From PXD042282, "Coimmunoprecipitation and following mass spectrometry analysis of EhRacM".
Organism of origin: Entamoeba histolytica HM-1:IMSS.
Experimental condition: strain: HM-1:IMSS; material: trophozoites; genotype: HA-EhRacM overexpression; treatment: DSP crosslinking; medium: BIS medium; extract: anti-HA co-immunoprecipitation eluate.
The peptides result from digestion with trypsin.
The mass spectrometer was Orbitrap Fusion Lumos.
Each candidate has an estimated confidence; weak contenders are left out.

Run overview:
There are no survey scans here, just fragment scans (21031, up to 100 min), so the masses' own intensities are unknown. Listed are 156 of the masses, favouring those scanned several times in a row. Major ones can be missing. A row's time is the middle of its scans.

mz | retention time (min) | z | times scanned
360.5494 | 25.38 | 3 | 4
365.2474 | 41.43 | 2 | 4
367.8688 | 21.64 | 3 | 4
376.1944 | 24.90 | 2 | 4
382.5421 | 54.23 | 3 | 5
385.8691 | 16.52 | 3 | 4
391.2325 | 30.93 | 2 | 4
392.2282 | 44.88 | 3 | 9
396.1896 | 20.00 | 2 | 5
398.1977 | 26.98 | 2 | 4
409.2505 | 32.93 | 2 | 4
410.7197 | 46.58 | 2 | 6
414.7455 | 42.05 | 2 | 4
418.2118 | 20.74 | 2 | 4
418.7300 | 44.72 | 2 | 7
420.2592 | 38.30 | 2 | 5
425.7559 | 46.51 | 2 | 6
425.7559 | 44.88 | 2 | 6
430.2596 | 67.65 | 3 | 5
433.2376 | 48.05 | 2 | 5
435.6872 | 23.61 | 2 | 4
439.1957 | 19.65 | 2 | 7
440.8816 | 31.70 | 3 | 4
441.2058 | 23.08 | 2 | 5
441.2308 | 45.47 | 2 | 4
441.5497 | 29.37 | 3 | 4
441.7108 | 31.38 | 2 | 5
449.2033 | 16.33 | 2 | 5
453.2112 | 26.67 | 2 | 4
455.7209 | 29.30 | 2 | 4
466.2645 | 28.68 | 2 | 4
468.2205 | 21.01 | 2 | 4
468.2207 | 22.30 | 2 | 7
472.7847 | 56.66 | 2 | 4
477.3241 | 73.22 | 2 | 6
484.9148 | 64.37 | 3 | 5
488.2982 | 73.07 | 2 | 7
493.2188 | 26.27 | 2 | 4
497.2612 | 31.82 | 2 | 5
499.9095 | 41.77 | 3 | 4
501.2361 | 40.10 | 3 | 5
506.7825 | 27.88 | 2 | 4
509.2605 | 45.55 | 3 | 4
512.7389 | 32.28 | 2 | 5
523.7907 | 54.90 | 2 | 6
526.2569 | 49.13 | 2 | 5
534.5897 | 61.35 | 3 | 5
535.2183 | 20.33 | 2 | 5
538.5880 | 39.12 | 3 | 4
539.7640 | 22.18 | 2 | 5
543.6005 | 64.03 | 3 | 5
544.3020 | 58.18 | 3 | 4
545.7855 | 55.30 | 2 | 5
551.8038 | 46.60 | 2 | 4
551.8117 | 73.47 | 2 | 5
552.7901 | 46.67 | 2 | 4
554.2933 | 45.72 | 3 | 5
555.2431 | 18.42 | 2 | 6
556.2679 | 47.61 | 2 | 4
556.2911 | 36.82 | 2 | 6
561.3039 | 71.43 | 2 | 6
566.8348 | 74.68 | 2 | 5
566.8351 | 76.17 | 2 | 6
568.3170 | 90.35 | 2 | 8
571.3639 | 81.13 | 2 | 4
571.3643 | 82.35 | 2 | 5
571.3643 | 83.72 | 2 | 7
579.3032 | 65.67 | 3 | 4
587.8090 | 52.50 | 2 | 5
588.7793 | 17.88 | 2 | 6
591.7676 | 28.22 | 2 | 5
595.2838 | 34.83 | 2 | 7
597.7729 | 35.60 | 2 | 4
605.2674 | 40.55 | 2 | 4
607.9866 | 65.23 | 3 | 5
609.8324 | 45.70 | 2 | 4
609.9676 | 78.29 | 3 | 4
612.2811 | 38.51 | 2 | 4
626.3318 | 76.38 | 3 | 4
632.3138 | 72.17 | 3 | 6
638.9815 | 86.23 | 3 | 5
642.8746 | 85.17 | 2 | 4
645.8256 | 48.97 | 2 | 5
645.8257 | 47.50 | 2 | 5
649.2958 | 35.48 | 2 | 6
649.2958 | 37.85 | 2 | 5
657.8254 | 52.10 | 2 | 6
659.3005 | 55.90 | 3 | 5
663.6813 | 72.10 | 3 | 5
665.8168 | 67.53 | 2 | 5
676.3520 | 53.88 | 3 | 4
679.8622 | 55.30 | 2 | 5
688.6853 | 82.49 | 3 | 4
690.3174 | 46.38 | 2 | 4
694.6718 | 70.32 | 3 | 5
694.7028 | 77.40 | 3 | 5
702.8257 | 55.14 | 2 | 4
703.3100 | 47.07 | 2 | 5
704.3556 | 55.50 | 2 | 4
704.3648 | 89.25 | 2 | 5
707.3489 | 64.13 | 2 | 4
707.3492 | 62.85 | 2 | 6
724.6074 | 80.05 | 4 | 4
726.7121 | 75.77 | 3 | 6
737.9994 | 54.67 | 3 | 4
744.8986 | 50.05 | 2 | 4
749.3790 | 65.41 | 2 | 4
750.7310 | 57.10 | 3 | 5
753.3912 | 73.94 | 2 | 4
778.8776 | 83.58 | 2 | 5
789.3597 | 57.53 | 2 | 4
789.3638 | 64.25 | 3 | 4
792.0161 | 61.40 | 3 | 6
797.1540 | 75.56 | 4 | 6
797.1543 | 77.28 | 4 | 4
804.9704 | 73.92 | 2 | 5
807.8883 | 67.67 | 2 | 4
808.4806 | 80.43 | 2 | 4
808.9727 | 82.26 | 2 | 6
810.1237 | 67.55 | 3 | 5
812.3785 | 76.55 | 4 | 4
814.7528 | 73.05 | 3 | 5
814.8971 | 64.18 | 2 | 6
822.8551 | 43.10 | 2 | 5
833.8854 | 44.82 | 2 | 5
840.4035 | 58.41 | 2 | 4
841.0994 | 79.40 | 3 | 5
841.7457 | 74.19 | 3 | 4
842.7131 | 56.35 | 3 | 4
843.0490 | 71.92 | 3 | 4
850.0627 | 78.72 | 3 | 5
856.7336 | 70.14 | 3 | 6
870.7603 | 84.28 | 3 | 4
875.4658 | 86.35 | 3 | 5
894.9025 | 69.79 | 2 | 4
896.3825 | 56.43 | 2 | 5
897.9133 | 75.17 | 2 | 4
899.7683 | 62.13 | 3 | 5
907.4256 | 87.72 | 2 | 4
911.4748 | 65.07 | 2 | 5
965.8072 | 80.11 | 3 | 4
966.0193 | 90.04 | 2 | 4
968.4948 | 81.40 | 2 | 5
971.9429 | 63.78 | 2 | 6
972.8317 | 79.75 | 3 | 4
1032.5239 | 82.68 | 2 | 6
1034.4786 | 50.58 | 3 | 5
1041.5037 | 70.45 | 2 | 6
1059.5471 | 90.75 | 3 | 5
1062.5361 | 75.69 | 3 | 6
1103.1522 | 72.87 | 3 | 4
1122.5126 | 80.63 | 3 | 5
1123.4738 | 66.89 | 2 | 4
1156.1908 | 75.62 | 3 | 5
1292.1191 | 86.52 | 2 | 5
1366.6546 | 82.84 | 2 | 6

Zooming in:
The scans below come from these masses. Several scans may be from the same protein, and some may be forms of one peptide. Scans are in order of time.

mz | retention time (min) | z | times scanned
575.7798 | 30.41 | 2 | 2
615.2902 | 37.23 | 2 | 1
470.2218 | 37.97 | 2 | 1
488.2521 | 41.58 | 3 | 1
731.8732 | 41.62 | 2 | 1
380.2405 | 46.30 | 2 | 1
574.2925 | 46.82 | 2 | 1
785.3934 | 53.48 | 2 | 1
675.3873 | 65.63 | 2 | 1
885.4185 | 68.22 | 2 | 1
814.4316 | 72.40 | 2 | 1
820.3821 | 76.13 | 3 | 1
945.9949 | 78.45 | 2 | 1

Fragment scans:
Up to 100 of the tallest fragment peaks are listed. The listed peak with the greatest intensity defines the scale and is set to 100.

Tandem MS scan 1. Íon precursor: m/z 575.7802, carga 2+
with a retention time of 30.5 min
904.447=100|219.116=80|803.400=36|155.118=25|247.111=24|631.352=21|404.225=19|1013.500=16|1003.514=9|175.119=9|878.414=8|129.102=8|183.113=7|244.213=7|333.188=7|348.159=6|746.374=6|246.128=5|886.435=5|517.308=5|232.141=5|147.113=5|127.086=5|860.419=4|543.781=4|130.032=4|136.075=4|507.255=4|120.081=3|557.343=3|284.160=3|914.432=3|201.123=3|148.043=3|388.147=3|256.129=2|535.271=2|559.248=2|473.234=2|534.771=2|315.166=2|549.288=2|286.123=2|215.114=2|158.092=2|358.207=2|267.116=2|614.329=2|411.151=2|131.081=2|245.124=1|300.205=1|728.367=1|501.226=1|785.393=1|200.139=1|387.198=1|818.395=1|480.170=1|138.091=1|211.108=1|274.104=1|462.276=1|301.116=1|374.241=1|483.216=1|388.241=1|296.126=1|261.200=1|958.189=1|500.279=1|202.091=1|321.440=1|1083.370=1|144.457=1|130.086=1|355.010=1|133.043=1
Rank 1: M(+15.99)VTGDNIATGR
Posterior probability: 99%
Source protein: Calcium-transporting ATPase (EHI_030830, C4M1F1)
Annotated peaks:
175.119  y(1)
232.141  y(2)
333.188  y(3)
404.225  y(4)
517.308  y(5)
631.352  y(6)
746.374  y(7)
803.400  y(8)
904.447  y(9)
1003.514  y(10)
247.111  b(2)
348.159  b(3)
158.092  y(1)-17
215.114  y(2)-17
387.198  y(4)-17
500.279  y(5)-17
614.329  y(6)-17
728.367  y(7)-18
785.393  y(8)-18
886.435  y(9)-18
183.113  b(2)-64
284.160  b(3)-64
219.116  a(2)
543.781  precursor-64^2
201.123  int. VT
274.104  int. TGD
388.147  int. TGDN

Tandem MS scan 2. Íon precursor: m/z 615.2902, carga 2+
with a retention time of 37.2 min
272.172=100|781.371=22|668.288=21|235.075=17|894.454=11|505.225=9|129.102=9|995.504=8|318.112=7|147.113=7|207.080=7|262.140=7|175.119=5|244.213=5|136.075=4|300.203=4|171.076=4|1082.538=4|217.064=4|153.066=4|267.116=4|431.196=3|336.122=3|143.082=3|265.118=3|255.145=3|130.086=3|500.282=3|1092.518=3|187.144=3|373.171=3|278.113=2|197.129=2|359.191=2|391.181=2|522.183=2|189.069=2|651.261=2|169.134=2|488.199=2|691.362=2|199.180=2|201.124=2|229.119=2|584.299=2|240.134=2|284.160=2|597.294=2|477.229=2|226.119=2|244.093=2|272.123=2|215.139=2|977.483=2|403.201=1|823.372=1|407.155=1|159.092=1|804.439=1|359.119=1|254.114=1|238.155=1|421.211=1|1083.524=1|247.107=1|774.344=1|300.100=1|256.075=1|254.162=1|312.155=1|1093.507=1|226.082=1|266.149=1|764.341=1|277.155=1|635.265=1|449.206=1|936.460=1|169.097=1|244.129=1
Rank 1: M(+15.99)STIIYNEDK
Posterior probability: 99%
Source protein: Calcium-transporting ATPase (EHI_030830, C4M1F1)
Annotated peaks:
147.113  y(1)
262.140  y(2)
391.181  y(3)
505.225  y(4)
668.288  y(5)
781.371  y(6)
894.454  y(7)
995.504  y(8)
1082.538  y(9)
235.075  b(2)
336.122  b(3)
449.206  b(4)
129.102  y(1)-18
130.086  y(1)-17
244.129  y(2)-18
373.171  y(3)-18
488.199  y(4)-17
651.261  y(5)-17
764.341  y(6)-17
171.076  b(2)-64
217.064  b(2)-18
272.123  b(3)-64
318.112  b(3)-18
431.196  b(4)-18
207.080  a(2)
421.211  a(4)
187.144  int. TI-28
197.129  int. TI-18
215.139  int. TI
226.082  int. NE-18
244.093  int. NE
277.155  int. IY
278.113  int. YN
359.119  int. NED
407.155  int. YNE
522.183  int. YNED
136.075  Imm-Y

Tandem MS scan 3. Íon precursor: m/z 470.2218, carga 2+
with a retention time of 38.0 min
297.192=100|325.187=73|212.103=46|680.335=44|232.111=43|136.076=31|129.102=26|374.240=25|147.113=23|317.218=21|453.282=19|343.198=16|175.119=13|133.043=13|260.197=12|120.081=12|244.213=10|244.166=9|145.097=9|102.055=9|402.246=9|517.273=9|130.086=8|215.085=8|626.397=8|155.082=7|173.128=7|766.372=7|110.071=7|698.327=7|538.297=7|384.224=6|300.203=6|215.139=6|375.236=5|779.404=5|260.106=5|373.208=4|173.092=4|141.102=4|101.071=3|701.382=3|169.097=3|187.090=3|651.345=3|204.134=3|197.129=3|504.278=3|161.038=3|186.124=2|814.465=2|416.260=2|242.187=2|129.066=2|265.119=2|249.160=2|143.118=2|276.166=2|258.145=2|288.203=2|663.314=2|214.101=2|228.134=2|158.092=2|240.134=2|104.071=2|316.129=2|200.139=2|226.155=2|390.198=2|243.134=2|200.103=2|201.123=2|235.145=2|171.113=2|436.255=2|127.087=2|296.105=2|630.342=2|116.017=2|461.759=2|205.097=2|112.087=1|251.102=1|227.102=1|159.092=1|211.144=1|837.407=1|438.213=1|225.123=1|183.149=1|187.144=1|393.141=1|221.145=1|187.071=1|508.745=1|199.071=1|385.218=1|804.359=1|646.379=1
Rank 1: C(+57.02)VYDNIR
Posterior probability: 99%
Source protein: Calcium-transporting ATPase (EHI_030830, C4M1F1)
Annotated peaks:
175.119  y(1)
288.203  y(2)
402.246  y(3)
517.273  y(4)
680.335  y(5)
779.404  y(6)
260.106  b(2)
158.092  y(1)-17
385.218  y(3)-17
663.314  y(5)-17
133.043  a(1)
232.111  a(2)
393.141  int. YDN
112.087  Imm-R-17
136.076  Imm-Y
Further peaks fit a co-eluting peptide: TADFETVR, charge 2, m/z 469.73; its peaks: b(2) 173.092, y(3) 375.236, y(4) 504.278, y(5) 651.345, y(6) 766.372, y(7) 837.407

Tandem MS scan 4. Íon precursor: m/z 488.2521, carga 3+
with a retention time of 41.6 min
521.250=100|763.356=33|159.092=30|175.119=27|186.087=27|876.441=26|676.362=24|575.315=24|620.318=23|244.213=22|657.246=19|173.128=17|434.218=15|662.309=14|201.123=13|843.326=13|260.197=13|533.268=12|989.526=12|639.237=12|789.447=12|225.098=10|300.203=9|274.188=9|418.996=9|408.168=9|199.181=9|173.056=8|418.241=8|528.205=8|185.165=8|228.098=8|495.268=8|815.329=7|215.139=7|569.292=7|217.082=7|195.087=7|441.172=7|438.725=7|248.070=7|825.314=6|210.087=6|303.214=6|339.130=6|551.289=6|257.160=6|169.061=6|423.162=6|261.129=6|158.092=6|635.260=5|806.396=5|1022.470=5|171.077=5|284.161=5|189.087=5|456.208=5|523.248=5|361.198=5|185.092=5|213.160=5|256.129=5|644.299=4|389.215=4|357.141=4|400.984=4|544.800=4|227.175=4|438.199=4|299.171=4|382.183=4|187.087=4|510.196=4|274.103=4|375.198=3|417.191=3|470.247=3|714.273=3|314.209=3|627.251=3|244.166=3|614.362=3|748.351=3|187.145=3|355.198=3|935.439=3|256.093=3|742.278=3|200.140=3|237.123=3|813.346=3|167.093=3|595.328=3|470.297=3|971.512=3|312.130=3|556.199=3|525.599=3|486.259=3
Rank 1: DGTTVILTEDDRK
Posterior probability: 99%
Source protein: Calcium-transporting ATPase (EHI_030830, C4M1F1)
Annotated peaks:
303.214  y(2)
418.241  y(3)
533.268  y(4)
662.309  y(5)
763.356  y(6)
382.183  y(6)^2
876.441  y(7)
438.725  y(7)^2
989.526  y(8)
495.268  y(8)^2
544.800  y(9)^2
595.328  y(10)^2
173.056  b(2)
274.103  b(3)
644.299  y(5)-18
971.512  y(8)-18
486.259  y(8)-18^2
256.093  b(3)-18
357.141  b(4)-18
456.208  b(5)-18
569.292  b(6)-18
Further peaks fit a co-eluting peptide: TDSHSEWVSC(+57.02)VR, charge 3, m/z 488.22; its peaks: y(1) 175.119, b(2) 217.082, y(2) 274.188, y(3) 434.218, b(4) 441.172, y(4) 521.250, b(5) 528.205, y(5) 620.318, b(6) 657.246, y(6) 806.396, b(7) 843.326, y(7) 935.439, y(8) 1022.470

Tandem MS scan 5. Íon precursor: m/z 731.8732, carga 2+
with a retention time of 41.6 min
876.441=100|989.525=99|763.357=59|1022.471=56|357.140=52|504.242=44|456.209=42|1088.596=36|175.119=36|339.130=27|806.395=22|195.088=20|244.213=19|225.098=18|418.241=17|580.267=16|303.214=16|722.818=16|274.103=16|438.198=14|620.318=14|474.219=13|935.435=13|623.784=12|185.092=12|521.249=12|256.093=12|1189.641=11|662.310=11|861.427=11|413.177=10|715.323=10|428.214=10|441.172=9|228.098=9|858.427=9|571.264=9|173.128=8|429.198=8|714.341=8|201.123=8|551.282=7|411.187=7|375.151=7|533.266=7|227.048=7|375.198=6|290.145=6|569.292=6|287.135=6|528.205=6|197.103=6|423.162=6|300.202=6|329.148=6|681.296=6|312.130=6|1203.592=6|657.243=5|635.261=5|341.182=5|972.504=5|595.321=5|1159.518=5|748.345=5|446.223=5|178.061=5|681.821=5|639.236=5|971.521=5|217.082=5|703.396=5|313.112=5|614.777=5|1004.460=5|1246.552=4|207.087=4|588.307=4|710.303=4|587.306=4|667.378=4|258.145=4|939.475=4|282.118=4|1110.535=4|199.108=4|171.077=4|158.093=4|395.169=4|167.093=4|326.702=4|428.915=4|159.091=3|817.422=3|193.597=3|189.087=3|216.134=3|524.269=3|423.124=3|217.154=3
The same neutral mass as scan 4, in a different charge state and at about the same time. Recurring here: that scan's y(2), y(3), y(4), y(5), y(6), y(7), y(8) and y(10)^2.
Rank 1: DGTTVILTEDDRK
Posterior probability: 99%
Source protein: Calcium-transporting ATPase (EHI_030830, C4M1F1)
Annotated peaks:
303.214  y(2)
418.241  y(3)
533.266  y(4)
662.310  y(5)
763.357  y(6)
876.441  y(7)
989.525  y(8)
1088.596  y(9)
1189.641  y(10)
595.321  y(10)^2
274.103  b(3)
375.151  b(4)
474.219  b(5)
587.306  b(6)
858.427  y(7)-18
971.521  y(8)-18
972.504  y(8)-17
256.093  b(3)-18
357.140  b(4)-18
456.209  b(5)-18
569.292  b(6)-18
446.223  a(5)
173.128  int. TV-28
201.123  int. TV

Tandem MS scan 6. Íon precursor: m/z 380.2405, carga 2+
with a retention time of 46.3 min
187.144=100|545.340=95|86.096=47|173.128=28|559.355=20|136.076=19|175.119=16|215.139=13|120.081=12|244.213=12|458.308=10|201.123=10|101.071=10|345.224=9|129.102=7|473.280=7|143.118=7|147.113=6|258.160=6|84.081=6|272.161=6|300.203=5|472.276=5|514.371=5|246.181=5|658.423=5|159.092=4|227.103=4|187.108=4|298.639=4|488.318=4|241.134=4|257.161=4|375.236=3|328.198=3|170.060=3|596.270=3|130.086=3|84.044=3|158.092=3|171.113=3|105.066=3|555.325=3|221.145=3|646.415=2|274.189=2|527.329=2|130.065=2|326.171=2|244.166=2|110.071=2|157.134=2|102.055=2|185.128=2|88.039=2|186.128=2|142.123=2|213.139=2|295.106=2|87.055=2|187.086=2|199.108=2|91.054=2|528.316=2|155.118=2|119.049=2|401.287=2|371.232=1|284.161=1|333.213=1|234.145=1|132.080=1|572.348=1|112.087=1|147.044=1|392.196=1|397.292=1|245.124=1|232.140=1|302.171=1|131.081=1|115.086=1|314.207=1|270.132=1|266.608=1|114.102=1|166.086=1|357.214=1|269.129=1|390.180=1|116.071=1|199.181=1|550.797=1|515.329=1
Rank 1: TLSLAVR
Posterior probability: 98%
Source protein: Calcium-transporting ATPase (EHI_030830, C4M1F1)
Annotated peaks:
175.119  y(1)
274.189  y(2)
345.224  y(3)
458.308  y(4)
545.340  y(5)
658.423  y(6)
215.139  b(2)
302.171  b(3)
158.092  y(1)-17
257.161  y(2)-17
328.198  y(3)-17
221.145  y(4)-17^2
527.329  y(5)-18
528.316  y(5)-17
284.161  b(3)-18
187.144  a(2)
371.232  precursor-18^2
143.118  int. AV-28
157.134  int. LA-28
171.113  int. AV
173.128  int. LS-28
185.128  int. LA
201.123  int. LS
272.161  int. SLA
314.207  int. LSL
86.096  Imm-L/I
112.087  Imm-R-17

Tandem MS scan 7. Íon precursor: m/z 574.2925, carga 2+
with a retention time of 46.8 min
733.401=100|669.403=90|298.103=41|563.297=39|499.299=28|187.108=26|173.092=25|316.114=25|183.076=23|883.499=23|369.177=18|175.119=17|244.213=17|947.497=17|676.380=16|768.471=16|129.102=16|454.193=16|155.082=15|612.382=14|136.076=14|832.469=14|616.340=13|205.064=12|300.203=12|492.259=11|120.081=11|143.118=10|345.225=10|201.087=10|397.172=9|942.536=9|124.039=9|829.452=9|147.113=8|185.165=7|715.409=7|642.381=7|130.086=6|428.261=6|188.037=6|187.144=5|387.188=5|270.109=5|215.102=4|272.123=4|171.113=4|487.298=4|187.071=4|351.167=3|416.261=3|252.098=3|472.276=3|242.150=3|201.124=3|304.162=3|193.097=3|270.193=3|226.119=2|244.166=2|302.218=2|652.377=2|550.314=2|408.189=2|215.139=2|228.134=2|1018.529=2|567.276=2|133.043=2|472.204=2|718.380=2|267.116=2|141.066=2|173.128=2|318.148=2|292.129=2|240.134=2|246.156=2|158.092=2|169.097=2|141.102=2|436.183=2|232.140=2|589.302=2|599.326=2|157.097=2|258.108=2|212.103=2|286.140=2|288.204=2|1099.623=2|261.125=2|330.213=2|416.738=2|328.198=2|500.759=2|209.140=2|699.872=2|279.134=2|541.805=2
Rank 1: EADVGLAM(+15.99)GIR
Posterior probability: 99%
Source protein: Calcium-transporting ATPase (EHI_030830, C4M1F1)
Annotated peaks:
175.119  y(1)
288.204  y(2)
345.225  y(3)
492.259  y(4)
563.297  y(5)
676.380  y(6)
733.401  y(7)
832.469  y(8)
416.738  y(8)^2
947.497  y(9)
1018.529  y(10)
201.087  b(2)
316.114  b(3)
472.204  b(5)
158.092  y(1)-17
270.193  y(2)-18
328.198  y(3)-17
428.261  y(4)-64
499.299  y(5)-64
612.382  y(6)-64
669.403  y(7)-64
768.471  y(8)-64
883.499  y(9)-64
183.076  b(2)-18
298.103  b(3)-18
397.172  b(4)-18
454.193  b(5)-18
567.276  b(6)-18
173.092  a(2)
129.102  int. VG-28
143.118  int. GL-28
157.097  int. VG
171.113  int. GL
187.071  int. AD
187.108  int. DV-28
205.064  int. M(+15.99)G
215.102  int. DV
242.150  int. GLA
272.123  int. DVG
286.140  int. ADV
318.148  int. M(+15.99)GI

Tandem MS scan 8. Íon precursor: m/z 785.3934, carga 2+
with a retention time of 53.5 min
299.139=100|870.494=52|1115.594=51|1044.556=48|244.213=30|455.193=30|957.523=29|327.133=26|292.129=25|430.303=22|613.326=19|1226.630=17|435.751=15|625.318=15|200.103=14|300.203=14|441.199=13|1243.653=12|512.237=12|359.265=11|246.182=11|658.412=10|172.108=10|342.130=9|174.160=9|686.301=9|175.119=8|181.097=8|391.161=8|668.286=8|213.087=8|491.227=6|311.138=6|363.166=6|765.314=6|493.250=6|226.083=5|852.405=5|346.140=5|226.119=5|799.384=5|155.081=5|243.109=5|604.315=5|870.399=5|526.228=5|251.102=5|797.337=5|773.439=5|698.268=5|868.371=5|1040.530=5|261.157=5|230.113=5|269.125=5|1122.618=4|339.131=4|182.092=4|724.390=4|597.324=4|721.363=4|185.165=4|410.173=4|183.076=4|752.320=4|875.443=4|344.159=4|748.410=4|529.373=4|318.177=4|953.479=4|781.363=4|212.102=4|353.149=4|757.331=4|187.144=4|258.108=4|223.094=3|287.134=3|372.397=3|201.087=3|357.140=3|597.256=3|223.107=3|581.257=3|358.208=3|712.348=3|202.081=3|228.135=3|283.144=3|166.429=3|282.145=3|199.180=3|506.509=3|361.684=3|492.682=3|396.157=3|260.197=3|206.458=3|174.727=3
Rank 1: YYQASSPDEVALVK
Posterior probability: 99%
Source protein: Phospholipid-transporting ATPase (EHI_049640, C4LUG5)
Annotated peaks:
246.182  y(2)
359.265  y(3)
430.303  y(4)
529.373  y(5)
658.412  y(6)
773.439  y(7)
870.494  y(8)
435.751  y(8)^2
957.523  y(9)
1044.556  y(10)
1115.594  y(11)
1243.653  y(12)
327.133  b(2)
455.193  b(3)
526.228  b(4)
1226.630  y(12)-17
613.326  y(12)-18^2
299.139  a(2)
172.108  int. QA-28
200.103  int. QA
213.087  int. PD
269.125  int. QAS-18
287.134  int. QAS
292.129  int. YQ
342.130  int. PDE
363.166  int. YQA
441.199  int. PDEV
512.237  int. PDEVA
625.318  int. PDEVAL

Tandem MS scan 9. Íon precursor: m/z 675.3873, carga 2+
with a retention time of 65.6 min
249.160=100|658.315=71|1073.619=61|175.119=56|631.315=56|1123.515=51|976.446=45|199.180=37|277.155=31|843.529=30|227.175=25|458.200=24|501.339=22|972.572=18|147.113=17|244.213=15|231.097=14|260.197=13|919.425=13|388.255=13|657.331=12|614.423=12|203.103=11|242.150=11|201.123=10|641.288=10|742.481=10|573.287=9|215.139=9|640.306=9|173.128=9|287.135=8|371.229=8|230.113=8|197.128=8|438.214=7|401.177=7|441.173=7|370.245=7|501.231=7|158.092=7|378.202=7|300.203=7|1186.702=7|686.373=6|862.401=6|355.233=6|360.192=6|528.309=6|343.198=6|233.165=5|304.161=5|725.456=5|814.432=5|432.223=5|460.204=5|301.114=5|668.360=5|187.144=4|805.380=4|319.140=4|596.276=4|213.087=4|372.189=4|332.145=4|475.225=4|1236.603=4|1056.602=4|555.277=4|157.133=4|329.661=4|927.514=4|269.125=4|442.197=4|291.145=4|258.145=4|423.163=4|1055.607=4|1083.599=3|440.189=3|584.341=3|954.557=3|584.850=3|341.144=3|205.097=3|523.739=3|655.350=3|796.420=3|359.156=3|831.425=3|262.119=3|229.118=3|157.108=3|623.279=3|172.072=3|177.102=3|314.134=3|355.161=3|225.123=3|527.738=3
Rank 1: YLTETQILQIK
Posterior probability: 99%
Source protein: Calcium-transporting ATPase (EHI_030830, C4M1F1)
Annotated peaks:
147.113  y(1)
260.197  y(2)
388.255  y(3)
501.339  y(4)
614.423  y(5)
742.481  y(6)
843.529  y(7)
972.572  y(8)
1073.619  y(9)
1186.702  y(10)
277.155  b(2)
378.202  b(3)
370.245  y(3)-18
371.229  y(3)-17
725.456  y(6)-17
954.557  y(8)-18
1055.607  y(9)-18
1056.602  y(9)-17
528.309  y(9)-18^2
584.850  y(10)-18^2
360.192  b(3)-18
831.425  b(7)-18
249.160  a(2)
314.134  int. TET-18
332.145  int. TET
341.144  int. ETQ-18
343.198  int. TQI
355.233  int. QIL
359.156  int. ETQ
460.204  int. TETQ
Further peaks fit a co-eluting peptide: ILFGGGFPEQER, charge 2, m/z 675.34; its peaks: y(1) 175.119, b(2) 227.175, y(2) 304.161, y(3) 432.223, y(5) 658.315, y(6) 805.380, y(7) 862.401, y(8) 919.425, y(9) 976.446, y(10) 1123.515, y(11) 1236.603

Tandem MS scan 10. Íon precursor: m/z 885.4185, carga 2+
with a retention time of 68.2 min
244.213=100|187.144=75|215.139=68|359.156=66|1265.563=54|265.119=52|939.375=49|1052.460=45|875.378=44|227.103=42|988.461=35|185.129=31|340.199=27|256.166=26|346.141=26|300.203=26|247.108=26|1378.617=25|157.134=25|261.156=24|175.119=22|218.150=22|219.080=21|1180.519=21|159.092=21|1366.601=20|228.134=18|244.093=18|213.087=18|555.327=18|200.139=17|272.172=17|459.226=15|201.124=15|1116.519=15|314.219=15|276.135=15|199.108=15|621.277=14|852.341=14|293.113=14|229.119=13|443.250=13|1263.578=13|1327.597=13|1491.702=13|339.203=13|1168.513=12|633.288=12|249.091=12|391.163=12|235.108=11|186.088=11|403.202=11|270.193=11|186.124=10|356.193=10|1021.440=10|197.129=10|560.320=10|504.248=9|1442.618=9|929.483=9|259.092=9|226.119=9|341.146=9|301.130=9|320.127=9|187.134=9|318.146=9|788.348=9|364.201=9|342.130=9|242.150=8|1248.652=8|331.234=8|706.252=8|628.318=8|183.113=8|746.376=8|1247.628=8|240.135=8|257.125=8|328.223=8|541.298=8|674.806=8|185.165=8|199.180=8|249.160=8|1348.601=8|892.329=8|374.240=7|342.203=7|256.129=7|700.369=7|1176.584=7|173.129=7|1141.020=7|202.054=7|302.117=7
Rank 1: TLLDFQLSC(+57.02)ANQGM(+15.99)R
Posterior probability: 99%
Source protein: Calcium-transporting ATPase (EHI_030830, C4M1F1)
Annotated peaks:
175.119  y(1)
621.277  y(5)
852.341  y(7)
939.375  y(8)
1052.460  y(9)
1180.519  y(10)
1327.597  y(11)
1442.618  y(12)
215.139  b(2)
328.223  b(3)
443.250  b(4)
628.318  y(6)-64
788.348  y(7)-64
875.378  y(8)-64
988.461  y(9)-64
1116.519  y(10)-64
1378.617  y(12)-64
1491.702  y(13)-64
197.129  b(2)-18
700.369  b(6)-18
187.144  a(2)
342.203  int. LLD
391.163  int. DFQ
504.248  int. LDFQ

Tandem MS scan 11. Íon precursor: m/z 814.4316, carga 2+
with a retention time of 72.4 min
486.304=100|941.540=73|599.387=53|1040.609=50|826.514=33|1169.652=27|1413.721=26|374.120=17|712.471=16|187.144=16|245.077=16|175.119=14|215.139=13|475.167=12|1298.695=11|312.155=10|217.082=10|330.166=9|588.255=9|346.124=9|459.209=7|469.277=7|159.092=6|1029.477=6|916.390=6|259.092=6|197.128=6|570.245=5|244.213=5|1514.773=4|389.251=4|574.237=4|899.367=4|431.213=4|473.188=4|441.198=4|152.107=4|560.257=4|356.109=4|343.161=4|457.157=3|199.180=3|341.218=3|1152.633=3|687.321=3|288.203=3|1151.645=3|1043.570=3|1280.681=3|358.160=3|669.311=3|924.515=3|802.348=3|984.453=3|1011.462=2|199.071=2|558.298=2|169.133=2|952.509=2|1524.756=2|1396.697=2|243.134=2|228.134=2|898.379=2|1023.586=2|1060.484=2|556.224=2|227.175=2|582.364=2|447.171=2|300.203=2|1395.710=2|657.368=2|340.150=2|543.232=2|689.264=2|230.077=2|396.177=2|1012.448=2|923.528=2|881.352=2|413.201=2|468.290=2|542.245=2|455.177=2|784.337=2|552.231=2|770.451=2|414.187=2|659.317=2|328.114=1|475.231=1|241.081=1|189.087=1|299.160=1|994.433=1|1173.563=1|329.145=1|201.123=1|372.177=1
Rank 1: LTDEEVDNILPTLR
Posterior probability: 99%
Source protein: Calcium-transporting ATPase (EHI_030830, C4M1F1)
Annotated peaks:
175.119  y(1)
288.203  y(2)
389.251  y(3)
486.304  y(4)
599.387  y(5)
712.471  y(6)
826.514  y(7)
941.540  y(8)
1040.609  y(9)
1169.652  y(10)
1298.695  y(11)
1413.721  y(12)
1514.773  y(13)
215.139  b(2)
330.166  b(3)
459.209  b(4)
588.255  b(5)
687.321  b(6)
802.348  b(7)
916.390  b(8)
1029.477  b(9)
468.290  y(4)-18
469.277  y(4)-17
582.364  y(5)-17
923.528  y(8)-18
924.515  y(8)-17
1023.586  y(9)-17
1151.645  y(10)-18
1152.633  y(10)-17
1280.681  y(11)-18
1395.710  y(12)-18
1396.697  y(12)-17
197.128  b(2)-18
312.155  b(3)-18
441.198  b(4)-18
570.245  b(5)-18
669.311  b(6)-18
784.337  b(7)-18
898.379  b(8)-18
899.367  b(8)-17
1011.462  b(9)-18
1012.448  b(9)-17
187.144  a(2)
431.213  a(4)
560.257  a(5)
189.087  int. TD-28
199.071  int. TD-18
199.180  int. IL-28
217.082  int. TD
227.175  int. IL
228.134  int. NI
230.077  int. DN
241.081  int. EE-18
245.077  int. DE
259.092  int. EE
328.114  int. TDE-18
329.145  int. VDN
340.150  int. EEV-18
341.218  int. NIL
343.161  int. DNI
346.124  int. TDE
356.109  int. DEE-18
358.160  int. EEV
374.120  int. DEE
473.188  int. DEEV
475.167  int. TDEE
Further peaks fit a co-eluting peptide: FTVEHGNFQIVGDDLLVTNPAR, charge 3, m/z 814.75; its peaks: y(5) 558.298, y(6) 657.368, y(7) 770.451, b(9) 1060.484, b(10) 1173.563

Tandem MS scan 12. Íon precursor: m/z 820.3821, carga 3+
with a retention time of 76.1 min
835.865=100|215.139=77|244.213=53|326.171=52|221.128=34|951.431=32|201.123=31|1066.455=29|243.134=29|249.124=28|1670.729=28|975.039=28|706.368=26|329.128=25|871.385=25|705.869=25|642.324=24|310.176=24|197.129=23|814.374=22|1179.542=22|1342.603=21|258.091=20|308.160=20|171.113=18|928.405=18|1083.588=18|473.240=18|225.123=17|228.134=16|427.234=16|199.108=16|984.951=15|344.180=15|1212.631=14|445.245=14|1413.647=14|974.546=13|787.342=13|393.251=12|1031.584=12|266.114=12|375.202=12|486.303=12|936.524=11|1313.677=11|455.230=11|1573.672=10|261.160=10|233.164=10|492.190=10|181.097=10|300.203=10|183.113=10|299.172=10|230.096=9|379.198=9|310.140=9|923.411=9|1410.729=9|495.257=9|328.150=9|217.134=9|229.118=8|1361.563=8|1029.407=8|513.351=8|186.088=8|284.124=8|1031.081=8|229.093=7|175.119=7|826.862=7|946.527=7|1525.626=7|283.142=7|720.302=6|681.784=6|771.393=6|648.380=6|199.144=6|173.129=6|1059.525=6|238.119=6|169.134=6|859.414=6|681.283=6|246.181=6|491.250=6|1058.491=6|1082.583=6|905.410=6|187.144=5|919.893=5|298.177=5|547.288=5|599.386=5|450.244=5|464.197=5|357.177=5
Rank 1: ELTFLNAPC(+57.02)AYIDHGDFGQYK
Posterior probability: 99%
Source protein: Calcium-transporting ATPase (EHI_030830, C4M1F1)
Annotated peaks:
310.176  y(2)
495.257  y(4)
642.324  y(5)
814.374  y(7)
951.431  y(8)
1066.455  y(9)
1179.542  y(10)
1342.603  y(11)
1413.647  y(12)
1573.672  y(13)
787.342  y(13)^2
1670.729  y(14)
835.865  y(14)^2
871.385  y(15)^2
928.405  y(16)^2
984.951  y(17)^2
1058.491  y(18)^2
243.134  b(2)
344.180  b(3)
491.250  b(4)
826.862  y(14)-18^2
919.893  y(16)-17^2
225.123  b(2)-18
326.171  b(3)-18
473.240  b(4)-18
215.139  a(2)
186.088  int. NA
201.123  int. ID-28
221.128  int. TF-28
228.134  int. LN
229.118  int. ID
230.096  int. PC(+57.02)-28
233.164  int. FL-28
249.124  int. TF
258.091  int. PC(+57.02)
261.160  int. FL
283.142  int. NAP
299.172  int. LNA
329.128  int. APC(+57.02)
375.202  int. FLN
492.190  int. PC(+57.02)AY
720.302  int. PC(+57.02)AYID

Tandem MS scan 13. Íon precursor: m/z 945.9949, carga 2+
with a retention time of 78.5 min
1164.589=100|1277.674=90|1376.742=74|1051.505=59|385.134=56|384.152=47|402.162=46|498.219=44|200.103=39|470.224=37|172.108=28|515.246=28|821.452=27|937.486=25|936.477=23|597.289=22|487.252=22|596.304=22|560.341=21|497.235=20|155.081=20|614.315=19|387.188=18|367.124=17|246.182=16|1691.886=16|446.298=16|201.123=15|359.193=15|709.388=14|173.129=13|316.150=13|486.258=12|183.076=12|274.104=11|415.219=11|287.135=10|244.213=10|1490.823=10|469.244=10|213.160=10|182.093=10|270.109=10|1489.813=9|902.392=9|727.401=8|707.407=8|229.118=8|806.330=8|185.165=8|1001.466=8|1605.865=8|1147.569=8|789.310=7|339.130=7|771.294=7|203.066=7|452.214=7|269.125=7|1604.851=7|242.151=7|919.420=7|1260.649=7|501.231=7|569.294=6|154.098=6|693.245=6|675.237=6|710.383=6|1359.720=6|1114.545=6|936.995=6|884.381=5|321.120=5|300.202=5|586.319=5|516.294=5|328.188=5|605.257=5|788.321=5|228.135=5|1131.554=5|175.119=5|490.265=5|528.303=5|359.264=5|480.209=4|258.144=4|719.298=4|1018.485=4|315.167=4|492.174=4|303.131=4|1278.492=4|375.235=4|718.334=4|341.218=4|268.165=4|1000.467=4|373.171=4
Rank 1: QASDIVILDDNFNSIVK
Posterior probability: 99%
Source protein: Calcium-transporting ATPase (EHI_030830, C4M1F1)
Annotated peaks:
246.182  y(2)
359.264  y(3)
446.298  y(4)
560.341  y(5)
707.407  y(6)
821.452  y(7)
936.477  y(8)
1051.505  y(9)
1164.589  y(10)
1277.674  y(11)
1376.742  y(12)
1489.813  y(13)
1604.851  y(14)
1691.886  y(15)
200.103  b(2)
287.135  b(3)
402.162  b(4)
515.246  b(5)
614.315  b(6)
727.401  b(7)
1147.569  y(10)-17
1260.649  y(11)-17
1359.720  y(12)-17
182.093  b(2)-18
183.076  b(2)-17
269.125  b(3)-18
270.109  b(3)-17
384.152  b(4)-18
385.134  b(4)-17
497.235  b(5)-18
498.219  b(5)-17
596.304  b(6)-18
597.289  b(6)-17
709.388  b(7)-18
172.108  a(2)
487.252  a(5)
586.319  a(6)
936.995  precursor-18^2
937.486  precursor-17^2
173.129  int. SI-28
185.165  int. IV-28
201.123  int. SI
203.066  int. SD
213.160  int. IV
229.118  int. DI
274.104  int. ASD
315.167  int. NSI
316.150  int. SDI
328.188  int. DIV
387.188  int. ASDI
415.219  int. SDIV
492.174  int. DDNF
1490.823  y(13) 13C
1605.865  y(14) 13C

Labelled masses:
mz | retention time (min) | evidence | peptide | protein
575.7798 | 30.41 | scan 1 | M(+15.99)VTGDNIATGR | Calcium-transporting ATPase (C4M1F1)
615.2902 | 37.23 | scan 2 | M(+15.99)STIIYNEDK | Calcium-transporting ATPase (C4M1F1)
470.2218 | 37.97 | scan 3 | C(+57.02)VYDNIR | Calcium-transporting ATPase (C4M1F1)
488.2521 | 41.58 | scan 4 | DGTTVILTEDDRK | Calcium-transporting ATPase (C4M1F1)
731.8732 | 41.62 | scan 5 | DGTTVILTEDDRK | Calcium-transporting ATPase (C4M1F1)
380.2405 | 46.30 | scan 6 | TLSLAVR | Calcium-transporting ATPase (C4M1F1)
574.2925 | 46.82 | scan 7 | EADVGLAM(+15.99)GIR | Calcium-transporting ATPase (C4M1F1)
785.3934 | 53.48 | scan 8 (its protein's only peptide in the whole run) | YYQASSPDEVALVK | Phospholipid-transporting ATPase (C4LUG5) (rests on one peptide)
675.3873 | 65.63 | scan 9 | YLTETQILQIK | Calcium-transporting ATPase (C4M1F1)
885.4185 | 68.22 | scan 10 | TLLDFQLSC(+57.02)ANQGM(+15.99)R | Calcium-transporting ATPase (C4M1F1)
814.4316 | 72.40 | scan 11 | LTDEEVDNILPTLR | Calcium-transporting ATPase (C4M1F1)
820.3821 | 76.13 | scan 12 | ELTFLNAPC(+57.02)AYIDHGDFGQYK | Calcium-transporting ATPase (C4M1F1)
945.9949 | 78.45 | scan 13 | QASDIVILDDNFNSIVK | Calcium-transporting ATPase (C4M1F1)

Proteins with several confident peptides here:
- Scans 1, 2, 3, 4, 5, 6, 7, 9, 10, 11, 12 and 13: 11 peptides of Calcium-transporting ATPase (EHI_030830, C4M1F1). These scans cover residues 521-530, 554-588, 642-652, 677-690, 729-739, 746-762, 769-775, 874-894 and 1006-1016 of its 1026 residues.